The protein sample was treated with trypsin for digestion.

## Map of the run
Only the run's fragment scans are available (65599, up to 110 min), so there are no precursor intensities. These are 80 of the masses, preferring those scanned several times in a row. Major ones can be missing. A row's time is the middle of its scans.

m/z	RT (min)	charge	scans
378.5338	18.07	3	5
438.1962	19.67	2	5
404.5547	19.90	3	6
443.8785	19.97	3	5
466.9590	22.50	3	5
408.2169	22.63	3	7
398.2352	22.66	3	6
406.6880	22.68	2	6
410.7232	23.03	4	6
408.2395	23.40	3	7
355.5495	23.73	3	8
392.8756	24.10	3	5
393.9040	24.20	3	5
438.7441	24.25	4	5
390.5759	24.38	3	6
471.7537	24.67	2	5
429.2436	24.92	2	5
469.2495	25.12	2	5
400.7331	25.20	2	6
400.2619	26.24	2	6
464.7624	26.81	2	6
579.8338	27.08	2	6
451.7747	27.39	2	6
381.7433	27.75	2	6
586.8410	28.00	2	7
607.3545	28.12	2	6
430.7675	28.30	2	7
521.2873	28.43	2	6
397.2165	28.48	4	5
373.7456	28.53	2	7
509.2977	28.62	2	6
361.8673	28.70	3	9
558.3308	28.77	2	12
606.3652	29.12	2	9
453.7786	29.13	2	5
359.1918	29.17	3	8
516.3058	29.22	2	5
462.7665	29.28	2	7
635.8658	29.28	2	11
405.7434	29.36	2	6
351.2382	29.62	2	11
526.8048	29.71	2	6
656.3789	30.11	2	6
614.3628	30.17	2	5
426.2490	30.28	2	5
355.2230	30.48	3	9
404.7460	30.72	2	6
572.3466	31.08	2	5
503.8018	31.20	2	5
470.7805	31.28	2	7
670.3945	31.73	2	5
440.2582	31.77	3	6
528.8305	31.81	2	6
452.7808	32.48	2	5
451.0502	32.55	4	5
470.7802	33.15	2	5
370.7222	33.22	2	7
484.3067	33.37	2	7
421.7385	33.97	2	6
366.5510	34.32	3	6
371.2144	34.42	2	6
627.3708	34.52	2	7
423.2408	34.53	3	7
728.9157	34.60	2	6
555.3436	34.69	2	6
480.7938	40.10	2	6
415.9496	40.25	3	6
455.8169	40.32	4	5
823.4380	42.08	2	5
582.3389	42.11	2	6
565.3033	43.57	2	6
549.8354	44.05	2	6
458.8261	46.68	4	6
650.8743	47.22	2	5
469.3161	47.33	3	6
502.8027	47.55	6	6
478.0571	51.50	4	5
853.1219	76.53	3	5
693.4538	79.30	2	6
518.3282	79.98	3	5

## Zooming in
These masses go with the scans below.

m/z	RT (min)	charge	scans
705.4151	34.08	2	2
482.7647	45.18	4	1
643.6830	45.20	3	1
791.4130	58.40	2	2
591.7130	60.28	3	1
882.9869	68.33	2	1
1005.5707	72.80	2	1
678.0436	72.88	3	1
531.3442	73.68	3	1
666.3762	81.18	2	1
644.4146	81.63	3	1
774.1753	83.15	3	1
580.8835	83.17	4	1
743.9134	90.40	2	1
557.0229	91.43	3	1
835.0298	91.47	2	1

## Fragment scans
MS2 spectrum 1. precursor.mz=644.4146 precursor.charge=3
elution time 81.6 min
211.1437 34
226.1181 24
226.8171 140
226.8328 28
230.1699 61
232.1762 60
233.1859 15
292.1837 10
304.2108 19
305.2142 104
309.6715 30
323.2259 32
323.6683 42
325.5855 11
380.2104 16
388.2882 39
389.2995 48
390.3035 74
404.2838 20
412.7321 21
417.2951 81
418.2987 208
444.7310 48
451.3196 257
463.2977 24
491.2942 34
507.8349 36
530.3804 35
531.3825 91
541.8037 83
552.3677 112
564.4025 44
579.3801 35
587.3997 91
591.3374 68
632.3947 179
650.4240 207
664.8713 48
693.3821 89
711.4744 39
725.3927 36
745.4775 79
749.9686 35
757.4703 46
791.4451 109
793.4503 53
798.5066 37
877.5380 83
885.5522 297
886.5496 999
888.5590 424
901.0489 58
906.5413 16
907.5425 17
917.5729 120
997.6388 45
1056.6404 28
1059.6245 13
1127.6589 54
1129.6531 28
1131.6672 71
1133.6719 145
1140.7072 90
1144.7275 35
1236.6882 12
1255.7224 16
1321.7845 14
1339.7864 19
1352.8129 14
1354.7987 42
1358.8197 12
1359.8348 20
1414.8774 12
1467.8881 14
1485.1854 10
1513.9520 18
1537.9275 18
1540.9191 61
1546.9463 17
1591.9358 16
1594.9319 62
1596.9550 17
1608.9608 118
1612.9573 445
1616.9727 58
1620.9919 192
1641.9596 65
Top candidate: (tmtpro)-IVDLLRPQLQK(tmtpro) [firm, 99%]
Peaks accounted for: tag ion (305.2142), a1 (390.3035), b1 (418.2987), y1 (451.3196), b6^2 (507.8349), y2 (579.3801), b3 (632.3947), y8^2 (650.4240), b4 (745.4775), y10^2 (757.4703), y5 (917.5729), b6-NH3 (997.6388), y6-NH3 (1056.6404), y9 (1414.8774)

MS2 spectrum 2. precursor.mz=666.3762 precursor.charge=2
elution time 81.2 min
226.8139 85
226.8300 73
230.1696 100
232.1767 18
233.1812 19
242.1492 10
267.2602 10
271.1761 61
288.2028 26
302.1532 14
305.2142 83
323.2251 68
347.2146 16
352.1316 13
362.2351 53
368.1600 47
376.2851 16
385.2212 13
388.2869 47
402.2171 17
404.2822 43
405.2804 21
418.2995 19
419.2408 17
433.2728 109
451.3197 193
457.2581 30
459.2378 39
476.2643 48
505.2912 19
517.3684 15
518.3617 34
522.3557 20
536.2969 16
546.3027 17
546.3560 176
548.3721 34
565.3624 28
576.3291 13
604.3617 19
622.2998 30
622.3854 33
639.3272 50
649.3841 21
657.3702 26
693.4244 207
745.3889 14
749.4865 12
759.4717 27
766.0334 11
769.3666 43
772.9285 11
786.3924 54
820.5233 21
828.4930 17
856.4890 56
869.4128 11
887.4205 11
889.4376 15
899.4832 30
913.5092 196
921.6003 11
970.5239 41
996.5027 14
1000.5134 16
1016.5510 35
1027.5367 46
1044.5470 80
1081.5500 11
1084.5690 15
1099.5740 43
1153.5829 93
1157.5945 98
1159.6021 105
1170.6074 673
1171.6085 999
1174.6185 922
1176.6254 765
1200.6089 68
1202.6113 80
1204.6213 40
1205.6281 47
Top candidate: (tmtpro)-GAIFYGMLR [firm, 99%]
Peaks accounted for: y2-NH3 (271.1761), y2 (288.2028), int(GML) (302.1532), tag ion (305.2142), int(YGM) (352.1316), b1 (362.2351), int(FYG) (368.1600), y3-NH3 (402.2171), a2 (405.2804), y3 (419.2408), b2 (433.2728), y4-NH3 (459.2378), y4 (476.2643), a3 (518.3617), b3 (546.3560), y5-NH3 (622.2998), y5 (639.3272), parent-H2O^2 (657.3702), b4 (693.4244), y6-NH3 (769.3666), y6 (786.3924), a5 (828.4930), b5 (856.4890), y7 (899.4832), b6 (913.5092), y8 (970.5239), a7 (1016.5510), b7 (1044.5470)

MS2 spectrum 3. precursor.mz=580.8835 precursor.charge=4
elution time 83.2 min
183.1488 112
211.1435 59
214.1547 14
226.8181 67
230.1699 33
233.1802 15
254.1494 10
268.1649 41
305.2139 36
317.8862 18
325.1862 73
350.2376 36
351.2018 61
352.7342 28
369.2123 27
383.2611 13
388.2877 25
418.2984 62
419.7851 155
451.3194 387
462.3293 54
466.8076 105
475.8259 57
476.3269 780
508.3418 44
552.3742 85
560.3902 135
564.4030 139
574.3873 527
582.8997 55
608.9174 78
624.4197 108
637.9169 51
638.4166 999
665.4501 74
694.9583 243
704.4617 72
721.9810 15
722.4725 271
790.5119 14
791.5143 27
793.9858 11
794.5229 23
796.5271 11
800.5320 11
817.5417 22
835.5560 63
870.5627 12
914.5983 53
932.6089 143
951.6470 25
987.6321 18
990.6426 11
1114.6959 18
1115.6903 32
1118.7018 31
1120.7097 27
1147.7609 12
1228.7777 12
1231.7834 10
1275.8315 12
Top candidate: (tmtpro)-TK(tmtpro)LPVQIPLGTLK(tmtpro) [firm, 99%]
Peaks accounted for: int(LP-CO) (183.1488), int(LP) (211.1435), int(PLG) (268.1649), tag ion (305.2139), int(PVQ) (325.1862), y4-H2O^2 (352.7342), int(PLGT) (369.2123), b2^2 (419.7851), y1 (451.3194), y6^2 (466.8076), b3^2 (476.3269), y2 (564.4030), b5^2 (574.3873), b6^2 (638.4166), y3 (665.4501), b7^2 (694.9583), y4-H2O (704.4617), y4 (722.4725), b9-NH3^2 (791.5143), y5-H2O (817.5417), y5 (835.5560), y6-H2O (914.5983), y6 (932.6089), b3 (951.6470), b5 (1147.7609), b6 (1275.8315)

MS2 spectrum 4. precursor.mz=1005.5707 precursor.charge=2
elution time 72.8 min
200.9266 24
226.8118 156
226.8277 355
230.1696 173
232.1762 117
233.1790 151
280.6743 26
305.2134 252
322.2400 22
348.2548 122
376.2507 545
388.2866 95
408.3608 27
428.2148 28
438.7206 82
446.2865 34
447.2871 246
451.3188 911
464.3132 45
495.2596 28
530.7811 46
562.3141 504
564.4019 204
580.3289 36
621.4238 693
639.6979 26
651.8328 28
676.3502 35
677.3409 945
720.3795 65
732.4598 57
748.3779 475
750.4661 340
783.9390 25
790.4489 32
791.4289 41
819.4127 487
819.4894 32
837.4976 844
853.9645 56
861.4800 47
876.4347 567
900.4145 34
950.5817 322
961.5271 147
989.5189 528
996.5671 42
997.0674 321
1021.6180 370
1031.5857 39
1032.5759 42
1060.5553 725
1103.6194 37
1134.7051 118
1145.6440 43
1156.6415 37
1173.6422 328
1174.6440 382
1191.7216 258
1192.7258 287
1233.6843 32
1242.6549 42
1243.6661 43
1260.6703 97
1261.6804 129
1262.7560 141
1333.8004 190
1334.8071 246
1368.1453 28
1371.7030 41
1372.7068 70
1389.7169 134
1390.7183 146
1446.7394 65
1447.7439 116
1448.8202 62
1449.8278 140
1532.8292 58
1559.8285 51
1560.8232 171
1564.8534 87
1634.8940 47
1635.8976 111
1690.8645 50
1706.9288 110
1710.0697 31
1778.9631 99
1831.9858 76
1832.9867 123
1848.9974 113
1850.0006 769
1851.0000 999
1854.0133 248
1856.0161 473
Top candidate: (tmtpro)-AADDAAGLAISEGLK(tmtpro) [firm, 99%]
Peaks accounted for: tag ion (305.2134), a1 (348.2548), b1 (376.2507), b2 (447.2871), y1 (451.3188), b3 (562.3141), y2 (564.4019), y3 (621.4238), b4 (677.3409), a5 (720.3795), y4-H2O (732.4598), b5 (748.3779), y4 (750.4661), b6 (819.4127), y5-H2O (819.4894), y5 (837.4976), b7 (876.4347), y6 (950.5817), a8 (961.5271), b8 (989.5189), parent-H2O^2 (996.5671), y7 (1021.6180), b9 (1060.5553), y8 (1134.7051), a10 (1145.6440), b10 (1173.6422), b10 isotope (1174.6440), y9 (1191.7216), y9 isotope (1192.7258), b11-H2O (1242.6549), b11-H2O isotope (1243.6661), b11 (1260.6703), b11 isotope (1261.6804), y10 (1262.7560), y11 (1333.8004), y11 isotope (1334.8071), b12-H2O (1371.7030), b12 (1389.7169), b12 isotope (1390.7183), b13 (1446.7394), y12 (1448.8202), b14 (1559.8285), y14 (1634.8940)

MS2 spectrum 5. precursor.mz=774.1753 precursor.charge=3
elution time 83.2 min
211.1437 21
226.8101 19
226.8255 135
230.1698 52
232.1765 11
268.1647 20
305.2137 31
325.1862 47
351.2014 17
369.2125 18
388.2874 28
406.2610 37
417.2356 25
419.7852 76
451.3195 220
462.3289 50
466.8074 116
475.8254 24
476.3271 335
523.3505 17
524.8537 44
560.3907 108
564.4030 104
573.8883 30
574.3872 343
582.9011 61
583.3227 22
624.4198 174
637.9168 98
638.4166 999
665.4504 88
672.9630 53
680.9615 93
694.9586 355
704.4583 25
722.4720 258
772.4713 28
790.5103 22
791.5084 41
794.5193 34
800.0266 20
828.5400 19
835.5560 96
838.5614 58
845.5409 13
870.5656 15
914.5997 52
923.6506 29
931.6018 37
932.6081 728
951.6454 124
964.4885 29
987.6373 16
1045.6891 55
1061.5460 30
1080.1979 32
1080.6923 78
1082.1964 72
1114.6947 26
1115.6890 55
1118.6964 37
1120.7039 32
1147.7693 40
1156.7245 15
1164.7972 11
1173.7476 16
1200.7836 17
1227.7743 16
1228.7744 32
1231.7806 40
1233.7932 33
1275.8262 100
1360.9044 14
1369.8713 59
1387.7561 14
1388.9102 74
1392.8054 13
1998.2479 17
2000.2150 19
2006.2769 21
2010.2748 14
The same neutral mass as scan 3, at another charge and at about the same time. The peaks in common include scan 3's b7^2, y1, y2, y3, y4, y5, y6 and y6^2.
Top candidate: (tmtpro)-TK(tmtpro)LPVQIPLGTLK(tmtpro) [firm, 99%]
Peaks accounted for: int(LP) (211.1437), int(PLG) (268.1647), tag ion (305.2137), int(PVQ) (325.1862), int(PLGT) (369.2125), b1 (406.2610), b2^2 (419.7852), y1 (451.3195), y6^2 (466.8074), b3^2 (476.3271), y7^2 (523.3505), b4^2 (524.8537), y2 (564.4030), b5^2 (574.3872), b6^2 (638.4166), y3 (665.4504), b7^2 (694.9586), y4-H2O (704.4583), y4 (722.4720), b9-NH3^2 (791.5084), b9^2 (800.0266), b10^2 (828.5400), y5 (835.5560), b2 (838.5614), y6-H2O (914.5997), a3 (923.6506), y6 (932.6081), b3 (951.6454), y7 (1045.6891), b5 (1147.7693), y8-NH3 (1156.7245), y8 (1173.7476), b6 (1275.8262), y10 (1369.8713), b7 (1388.9102)

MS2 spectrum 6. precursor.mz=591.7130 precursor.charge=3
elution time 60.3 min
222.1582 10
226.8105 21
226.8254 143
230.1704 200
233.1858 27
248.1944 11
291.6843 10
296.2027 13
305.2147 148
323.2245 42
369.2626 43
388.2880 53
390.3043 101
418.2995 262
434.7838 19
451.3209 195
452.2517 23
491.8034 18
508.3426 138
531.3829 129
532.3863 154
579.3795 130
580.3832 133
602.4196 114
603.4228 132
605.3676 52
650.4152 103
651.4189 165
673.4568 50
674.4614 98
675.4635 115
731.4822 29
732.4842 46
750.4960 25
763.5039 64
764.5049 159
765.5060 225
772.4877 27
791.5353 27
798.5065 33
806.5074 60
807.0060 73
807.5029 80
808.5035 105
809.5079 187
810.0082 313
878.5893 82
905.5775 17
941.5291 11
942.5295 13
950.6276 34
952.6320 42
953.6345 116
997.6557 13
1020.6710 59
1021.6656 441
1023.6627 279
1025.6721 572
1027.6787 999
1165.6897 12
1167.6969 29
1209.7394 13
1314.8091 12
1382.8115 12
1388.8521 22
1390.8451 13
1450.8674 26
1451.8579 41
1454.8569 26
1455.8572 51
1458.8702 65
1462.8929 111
Top candidate: (tmtpro)-K(tmtpro)MNNLLK(tmtpro) [fair, 65%]
Peaks accounted for: tag ion (305.2147), b1^2 (369.2626), b2^2 (434.7838), y1 (451.3209), b3^2 (491.8034), b5^2 (605.3676), y4 (791.5353), y5 (905.5775), b5 (1209.7394)

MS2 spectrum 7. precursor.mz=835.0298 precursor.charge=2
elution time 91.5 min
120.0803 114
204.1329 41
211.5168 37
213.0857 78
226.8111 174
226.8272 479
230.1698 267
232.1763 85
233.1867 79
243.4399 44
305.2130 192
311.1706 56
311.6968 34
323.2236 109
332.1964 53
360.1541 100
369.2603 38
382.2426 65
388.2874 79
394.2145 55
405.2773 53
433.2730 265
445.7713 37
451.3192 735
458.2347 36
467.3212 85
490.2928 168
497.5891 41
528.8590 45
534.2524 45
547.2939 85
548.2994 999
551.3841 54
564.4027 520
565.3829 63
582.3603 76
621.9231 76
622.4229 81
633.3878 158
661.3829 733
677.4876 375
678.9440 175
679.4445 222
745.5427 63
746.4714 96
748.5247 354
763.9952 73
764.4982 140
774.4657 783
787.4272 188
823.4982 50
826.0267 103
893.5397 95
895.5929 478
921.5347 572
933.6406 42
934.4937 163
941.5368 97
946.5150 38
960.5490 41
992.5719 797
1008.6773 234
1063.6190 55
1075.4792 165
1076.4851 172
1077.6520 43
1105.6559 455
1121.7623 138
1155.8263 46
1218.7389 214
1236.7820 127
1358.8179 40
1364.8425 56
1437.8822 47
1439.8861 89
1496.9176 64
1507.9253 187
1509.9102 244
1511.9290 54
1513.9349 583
Top candidate: (tmtpro)-QDIIFAILK(tmtpro) [firm, 99%]
Peaks accounted for: imm F (120.0803), tag ion (305.2130), int(IFA) (332.1964), a1 (405.2773), b1 (433.2730), y1 (451.3192), b2 (548.2994), y2 (564.4027), a3 (633.3878), b3 (661.3829), y3 (677.4876), a4 (746.4714), y4 (748.5247), b4 (774.4657), parent-H2O^2 (826.0267), a5 (893.5397), y5 (895.5929), b5 (921.5347), b6 (992.5719), y6 (1008.6773), b7 (1105.6559), y7 (1121.7623), b8 (1218.7389), y8 (1236.7820)

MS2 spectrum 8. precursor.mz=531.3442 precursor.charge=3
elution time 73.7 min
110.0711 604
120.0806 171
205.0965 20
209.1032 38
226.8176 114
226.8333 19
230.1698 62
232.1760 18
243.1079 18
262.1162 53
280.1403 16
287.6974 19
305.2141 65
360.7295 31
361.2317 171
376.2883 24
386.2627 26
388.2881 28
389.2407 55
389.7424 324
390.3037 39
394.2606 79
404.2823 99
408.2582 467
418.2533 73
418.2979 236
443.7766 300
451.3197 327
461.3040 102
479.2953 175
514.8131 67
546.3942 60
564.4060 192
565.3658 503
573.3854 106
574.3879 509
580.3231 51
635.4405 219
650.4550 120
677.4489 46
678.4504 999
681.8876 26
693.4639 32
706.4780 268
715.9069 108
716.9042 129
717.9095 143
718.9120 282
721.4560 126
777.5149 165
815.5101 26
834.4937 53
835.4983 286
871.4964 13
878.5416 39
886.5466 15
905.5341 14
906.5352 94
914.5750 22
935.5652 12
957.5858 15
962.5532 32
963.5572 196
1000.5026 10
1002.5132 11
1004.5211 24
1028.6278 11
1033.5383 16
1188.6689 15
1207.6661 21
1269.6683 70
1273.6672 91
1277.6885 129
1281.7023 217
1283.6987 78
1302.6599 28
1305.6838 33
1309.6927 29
Top candidate: (tmtpro)-LFLHAAALK(tmtpro) [firm, 99%]
Peaks accounted for: imm H (110.0711), imm F (120.0806), int(HA) (209.1032), int(HAA) (280.1403), tag ion (305.2141), a1 (390.3037), b4^2 (408.2582), b1 (418.2979), b5^2 (443.7766), y1 (451.3197), b6^2 (479.2953), b7^2 (514.8131), y2-H2O (546.3942), y2 (564.4060), b2 (565.3658), y3 (635.4405), a3 (650.4550), b3 (678.4504), y4 (706.4780), y5 (777.5149), b4 (815.5101), b5 (886.5466), y6 (914.5750), b6 (957.5858), b7 (1028.6278)

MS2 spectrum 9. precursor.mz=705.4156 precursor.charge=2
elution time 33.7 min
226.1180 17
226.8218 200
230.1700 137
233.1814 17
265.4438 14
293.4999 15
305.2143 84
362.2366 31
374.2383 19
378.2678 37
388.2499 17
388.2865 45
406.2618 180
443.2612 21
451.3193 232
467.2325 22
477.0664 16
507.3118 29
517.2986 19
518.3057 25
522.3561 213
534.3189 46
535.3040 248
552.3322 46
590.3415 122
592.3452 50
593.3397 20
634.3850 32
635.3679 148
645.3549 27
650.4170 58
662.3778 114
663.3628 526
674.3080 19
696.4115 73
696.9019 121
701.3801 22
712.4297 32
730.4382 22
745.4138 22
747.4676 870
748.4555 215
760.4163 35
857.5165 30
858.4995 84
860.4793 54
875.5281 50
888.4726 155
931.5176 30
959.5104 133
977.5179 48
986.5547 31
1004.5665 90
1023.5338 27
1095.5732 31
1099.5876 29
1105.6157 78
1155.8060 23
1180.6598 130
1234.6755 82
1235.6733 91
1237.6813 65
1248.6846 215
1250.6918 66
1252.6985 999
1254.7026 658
Top candidate: (tmtpro)-TQ(deam)QPQAK(tmtpro) [firm, 99%]
Peaks accounted for: int(QP) (226.1180), tag ion (305.2143), y4^2 (374.2383), a1 (378.2678), b1 (406.2618), y1 (451.3193), a2 (507.3118), b2-H2O (517.2986), y2 (522.3561), b2 (535.3040), a3 (635.3679), b3-H2O (645.3549), y3 (650.4170), b3 (663.3628), parent-H2O^2 (696.4115), parent-NH3^2 (696.9019), y4-NH3 (730.4382), y4 (747.4676), b4 (760.4163), y5-NH3 (858.4995), a5 (860.4793), y5 (875.5281), b5 (888.4726), a6 (931.5176), b6 (959.5104), y6 (1004.5665)

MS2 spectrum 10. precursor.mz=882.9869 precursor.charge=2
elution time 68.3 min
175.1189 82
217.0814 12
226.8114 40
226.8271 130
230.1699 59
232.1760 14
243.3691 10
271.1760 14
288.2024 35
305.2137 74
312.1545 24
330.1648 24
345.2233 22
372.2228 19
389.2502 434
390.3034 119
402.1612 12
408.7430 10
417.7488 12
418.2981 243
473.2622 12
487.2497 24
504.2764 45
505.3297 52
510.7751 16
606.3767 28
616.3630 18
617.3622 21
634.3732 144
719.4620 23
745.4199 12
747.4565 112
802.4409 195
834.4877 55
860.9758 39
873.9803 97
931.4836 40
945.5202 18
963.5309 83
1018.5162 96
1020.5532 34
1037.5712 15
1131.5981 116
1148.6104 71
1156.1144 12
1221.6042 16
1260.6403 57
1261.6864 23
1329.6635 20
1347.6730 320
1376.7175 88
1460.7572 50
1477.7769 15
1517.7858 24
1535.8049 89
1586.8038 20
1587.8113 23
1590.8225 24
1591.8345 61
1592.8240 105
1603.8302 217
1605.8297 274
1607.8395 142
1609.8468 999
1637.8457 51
Top candidate: (tmtpro)-ISELSEGQIDTLR [firm, 99%]
Peaks accounted for: y1 (175.1189), int(SE) (217.0814), y2-NH3 (271.1760), y2 (288.2024), tag ion (305.2137), int(SEL-H2O) (312.1545), int(SEL) (330.1648), y3-NH3 (372.2228), y3 (389.2502), a1 (390.3034), int(SEGQ) (402.1612), b1 (418.2981), y4-NH3 (487.2497), y4 (504.2764), b2 (505.3297), a3 (606.3767), b3-H2O (616.3630), y5 (617.3622), b3 (634.3732), a4 (719.4620), y6 (745.4199), b4 (747.4565), y7 (802.4409), b5 (834.4877), parent-H2O^2 (873.9803), y8 (931.4836), b6-H2O (945.5202), b6 (963.5309), y9 (1018.5162), b7 (1020.5532), y10 (1131.5981), b8 (1148.6104), y11 (1260.6403), b9 (1261.6864), y12-H2O (1329.6635), y12 (1347.6730), b10 (1376.7175), b11 (1477.7769)

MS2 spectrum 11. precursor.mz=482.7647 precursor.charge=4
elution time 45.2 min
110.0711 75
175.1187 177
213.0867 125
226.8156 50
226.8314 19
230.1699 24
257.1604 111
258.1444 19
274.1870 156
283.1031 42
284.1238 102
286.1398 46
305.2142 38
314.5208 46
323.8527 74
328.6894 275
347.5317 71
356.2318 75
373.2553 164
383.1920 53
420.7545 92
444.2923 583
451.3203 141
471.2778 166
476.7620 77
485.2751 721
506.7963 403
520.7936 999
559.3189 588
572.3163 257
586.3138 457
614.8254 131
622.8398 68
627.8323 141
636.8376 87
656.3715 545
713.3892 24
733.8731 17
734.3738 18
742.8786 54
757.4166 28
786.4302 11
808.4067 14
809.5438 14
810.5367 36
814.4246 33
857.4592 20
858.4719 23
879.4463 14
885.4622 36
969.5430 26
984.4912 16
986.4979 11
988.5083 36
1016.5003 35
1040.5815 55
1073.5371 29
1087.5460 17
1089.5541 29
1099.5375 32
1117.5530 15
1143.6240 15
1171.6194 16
Top candidate: (tmtpro)-LRHEEAMTPDAVVR [firm, 99%]
Peaks accounted for: imm H (110.0711), y1 (175.1187), int(PD) (213.0867), y2-NH3 (257.1604), y2 (274.1870), int(PDA) (284.1238), int(DAV) (286.1398), tag ion (305.2142), b5^3 (323.8527), y6^2 (328.6894), b6^3 (347.5317), b3^2 (356.2318), y3 (373.2553), int(PDAV) (383.1920), b4^2 (420.7545), y4 (444.2923), b5-NH3^2 (476.7620), b5^2 (485.2751), b6^2 (520.7936), y5 (559.3189), b7^2 (586.3138), b8-H2O^2 (627.8323), b8^2 (636.8376), y6 (656.3715), b10-H2O^2 (733.8731), b10-H2O^2 isotope (734.3738), b10^2 (742.8786), y7 (757.4166), b5 (969.5430), b6 (1040.5815), a7 (1143.6240), b7 (1171.6194)

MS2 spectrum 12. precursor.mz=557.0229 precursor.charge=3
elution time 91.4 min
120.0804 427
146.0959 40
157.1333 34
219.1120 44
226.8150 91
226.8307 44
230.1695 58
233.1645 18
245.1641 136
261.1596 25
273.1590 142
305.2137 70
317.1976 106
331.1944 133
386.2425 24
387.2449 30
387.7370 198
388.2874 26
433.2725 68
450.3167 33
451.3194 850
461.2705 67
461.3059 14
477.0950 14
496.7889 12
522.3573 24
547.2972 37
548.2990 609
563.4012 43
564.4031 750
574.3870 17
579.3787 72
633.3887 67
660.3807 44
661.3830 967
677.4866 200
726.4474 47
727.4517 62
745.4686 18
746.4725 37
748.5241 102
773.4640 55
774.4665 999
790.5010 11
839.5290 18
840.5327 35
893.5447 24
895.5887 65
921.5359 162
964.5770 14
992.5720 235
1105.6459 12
Same neutral mass as scan 7, in a different charge state and at about the same time. Shared peaks include that scan's b5, b6, b7, y1, y2, y3, y4 and y5.
Top candidate: (tmtpro)-QDIIFAILK(tmtpro) [firm, 99%]
Peaks accounted for: imm F (120.0804), int(FA) (219.1120), int(IF-CO) (233.1645), int(IF) (261.1596), tag ion (305.2137), b1 (433.2725), y1 (451.3194), b2 (548.2990), y2 (564.4031), a3 (633.3887), b3 (661.3830), y3 (677.4866), a4 (746.4725), y4 (748.5241), b4 (774.4665), a5 (893.5447), y5 (895.5887), b5 (921.5359), a6 (964.5770), b6 (992.5720), b7 (1105.6459)

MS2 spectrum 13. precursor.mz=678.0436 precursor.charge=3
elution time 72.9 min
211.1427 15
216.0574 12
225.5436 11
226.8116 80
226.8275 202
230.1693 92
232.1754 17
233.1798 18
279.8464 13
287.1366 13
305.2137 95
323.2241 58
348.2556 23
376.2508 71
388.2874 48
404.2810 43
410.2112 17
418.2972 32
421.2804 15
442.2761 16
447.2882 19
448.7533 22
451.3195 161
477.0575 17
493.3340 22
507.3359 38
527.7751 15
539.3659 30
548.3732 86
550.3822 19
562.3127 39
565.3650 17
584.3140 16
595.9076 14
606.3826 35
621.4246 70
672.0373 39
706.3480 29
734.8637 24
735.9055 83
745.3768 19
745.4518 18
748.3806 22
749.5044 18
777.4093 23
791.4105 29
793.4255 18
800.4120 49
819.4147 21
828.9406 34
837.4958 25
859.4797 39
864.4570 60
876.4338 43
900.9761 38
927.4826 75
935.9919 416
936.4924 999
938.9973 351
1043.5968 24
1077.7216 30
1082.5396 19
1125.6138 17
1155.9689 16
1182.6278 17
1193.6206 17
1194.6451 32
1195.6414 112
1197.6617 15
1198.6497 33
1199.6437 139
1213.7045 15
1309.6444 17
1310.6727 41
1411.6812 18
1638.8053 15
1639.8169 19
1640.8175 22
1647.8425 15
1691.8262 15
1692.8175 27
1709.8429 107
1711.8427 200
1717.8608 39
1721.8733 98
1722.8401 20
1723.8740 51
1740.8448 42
Top candidate: no peptide assigned

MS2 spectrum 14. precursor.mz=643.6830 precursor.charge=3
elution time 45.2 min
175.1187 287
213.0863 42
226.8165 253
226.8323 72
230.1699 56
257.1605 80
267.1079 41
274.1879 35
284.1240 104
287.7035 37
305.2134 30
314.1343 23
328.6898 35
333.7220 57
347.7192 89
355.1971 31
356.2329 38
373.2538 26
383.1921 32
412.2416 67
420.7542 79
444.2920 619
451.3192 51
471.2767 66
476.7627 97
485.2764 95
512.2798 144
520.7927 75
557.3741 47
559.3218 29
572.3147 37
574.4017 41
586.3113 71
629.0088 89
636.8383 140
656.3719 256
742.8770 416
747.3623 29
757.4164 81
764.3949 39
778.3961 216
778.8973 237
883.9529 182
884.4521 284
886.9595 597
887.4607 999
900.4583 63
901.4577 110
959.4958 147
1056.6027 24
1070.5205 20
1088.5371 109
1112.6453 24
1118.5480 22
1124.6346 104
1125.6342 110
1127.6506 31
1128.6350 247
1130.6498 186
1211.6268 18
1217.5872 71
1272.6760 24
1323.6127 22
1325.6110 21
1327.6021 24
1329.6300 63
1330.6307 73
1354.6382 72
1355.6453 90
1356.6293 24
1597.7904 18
Top candidate: (tmtpro)-LRHEEAMTPDAVVR picked at isotope +1 [firm, 99%]
Peaks accounted for: y1 (175.1187), int(PD) (213.0863), y2-NH3 (257.1605), int(HE) (267.1079), y2 (274.1879), int(PDA) (284.1240), b2^2 (287.7035), tag ion (305.2134), int(TPD) (314.1343), y6^2 (328.6898), b3-NH3^2 (347.7192), b3^2 (356.2329), y3 (373.2538), int(PDAV) (383.1921), b4-NH3^2 (412.2416), b4^2 (420.7542), y4 (444.2920), b5-NH3^2 (476.7627), b5^2 (485.2764), b6-NH3^2 (512.2798), b6^2 (520.7927), b2-NH3 (557.3741), y5 (559.3218), b2 (574.4017), b7^2 (586.3113), b8^2 (636.8383), y6 (656.3719), b10^2 (742.8770), y13-NH3^2 (747.3623), y7 (757.4164), b11^2 (778.3961), b11^2 isotope (778.8973), y9 (959.4958), y10-H2O (1070.5205), y10 (1088.5371), y11 (1217.5872), b8 (1272.6760), y12 (1354.6382), y12 isotope (1355.6453)

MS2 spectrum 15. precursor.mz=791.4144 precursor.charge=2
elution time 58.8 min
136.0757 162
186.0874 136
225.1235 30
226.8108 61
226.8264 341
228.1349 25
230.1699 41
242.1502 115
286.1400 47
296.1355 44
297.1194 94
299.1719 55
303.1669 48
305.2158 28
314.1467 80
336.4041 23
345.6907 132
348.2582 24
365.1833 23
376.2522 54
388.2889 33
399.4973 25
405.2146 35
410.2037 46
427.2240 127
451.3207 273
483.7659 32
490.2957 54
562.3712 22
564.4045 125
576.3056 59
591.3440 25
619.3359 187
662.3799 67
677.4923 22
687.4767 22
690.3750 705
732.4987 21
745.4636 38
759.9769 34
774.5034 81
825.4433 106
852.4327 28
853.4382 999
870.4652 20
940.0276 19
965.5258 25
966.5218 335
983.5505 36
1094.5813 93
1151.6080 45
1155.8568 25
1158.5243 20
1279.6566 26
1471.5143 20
Top candidate: (tmtpro)-ANEAYLQGQLGN [firm, 99%]
Peaks accounted for: imm Y (136.0757), int(QG) (186.0874), int(LQ) (242.1502), y3-NH3 (286.1400), int(LQG) (299.1719), y3 (303.1669), tag ion (305.2158), int(QGQ) (314.1467), a1 (348.2582), b1 (376.2522), int(YLQ) (405.2146), b2 (490.2957), a3 (591.3440), b3 (619.3359), a4 (662.3799), b4 (690.3750), a5 (825.4433), b5 (853.4382), b6 (966.5218), b7 (1094.5813), b8 (1151.6080), b9 (1279.6566)

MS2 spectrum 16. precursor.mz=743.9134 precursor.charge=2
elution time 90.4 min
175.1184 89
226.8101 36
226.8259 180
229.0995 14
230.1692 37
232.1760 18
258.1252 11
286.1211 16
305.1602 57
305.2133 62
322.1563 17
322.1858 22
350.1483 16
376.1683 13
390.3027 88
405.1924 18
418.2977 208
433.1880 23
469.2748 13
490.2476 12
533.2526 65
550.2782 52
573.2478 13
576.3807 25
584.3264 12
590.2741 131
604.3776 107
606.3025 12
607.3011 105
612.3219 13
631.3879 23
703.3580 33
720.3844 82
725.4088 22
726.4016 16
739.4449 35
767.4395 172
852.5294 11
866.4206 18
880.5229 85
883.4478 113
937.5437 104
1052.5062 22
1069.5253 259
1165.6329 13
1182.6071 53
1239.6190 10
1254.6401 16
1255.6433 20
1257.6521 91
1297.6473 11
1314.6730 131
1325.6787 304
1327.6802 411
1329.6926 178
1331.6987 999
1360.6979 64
Top candidate: (tmtpro)-LWYIGPMFR [firm, 99%]
Peaks accounted for: y1 (175.1184), int(GPM) (286.1211), y2-NH3 (305.1602), tag ion (305.2133), y2 (322.1858), int(PMF) (376.1683), a1 (390.3027), b1 (418.2977), int(GPMF) (433.1880), y4-NH3 (533.2526), y4 (550.2782), a2 (576.3807), y5-NH3 (590.2741), b2 (604.3776), y5 (607.3011), y6-NH3 (703.3580), y6 (720.3844), a3 (739.4449), b3 (767.4395), a4 (852.5294), y7-NH3 (866.4206), b4 (880.5229), y7 (883.4478), b5 (937.5437), y8-NH3 (1052.5062), y8 (1069.5253), b7 (1165.6329)

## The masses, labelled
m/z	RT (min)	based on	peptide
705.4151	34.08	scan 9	(tmtpro)-TQ(deam)QPQAK(tmtpro)
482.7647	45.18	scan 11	(tmtpro)-LRHEEAMTPDAVVR
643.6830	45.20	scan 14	(tmtpro)-LRHEEAMTPDAVVR picked at isotope +1
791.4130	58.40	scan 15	(tmtpro)-ANEAYLQGQLGN
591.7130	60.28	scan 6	(tmtpro)-K(tmtpro)MNNLLK(tmtpro) (uncertain)
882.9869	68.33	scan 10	(tmtpro)-ISELSEGQIDTLR
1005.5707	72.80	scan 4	(tmtpro)-AADDAAGLAISEGLK(tmtpro)
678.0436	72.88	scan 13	not assigned
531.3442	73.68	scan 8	(tmtpro)-LFLHAAALK(tmtpro)
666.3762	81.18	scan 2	(tmtpro)-GAIFYGMLR
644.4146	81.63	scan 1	(tmtpro)-IVDLLRPQLQK(tmtpro)
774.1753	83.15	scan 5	(tmtpro)-TK(tmtpro)LPVQIPLGTLK(tmtpro)
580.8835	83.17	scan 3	(tmtpro)-TK(tmtpro)LPVQIPLGTLK(tmtpro)
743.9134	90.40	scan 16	(tmtpro)-LWYIGPMFR
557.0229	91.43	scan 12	(tmtpro)-QDIIFAILK(tmtpro)
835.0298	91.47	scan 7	(tmtpro)-QDIIFAILK(tmtpro)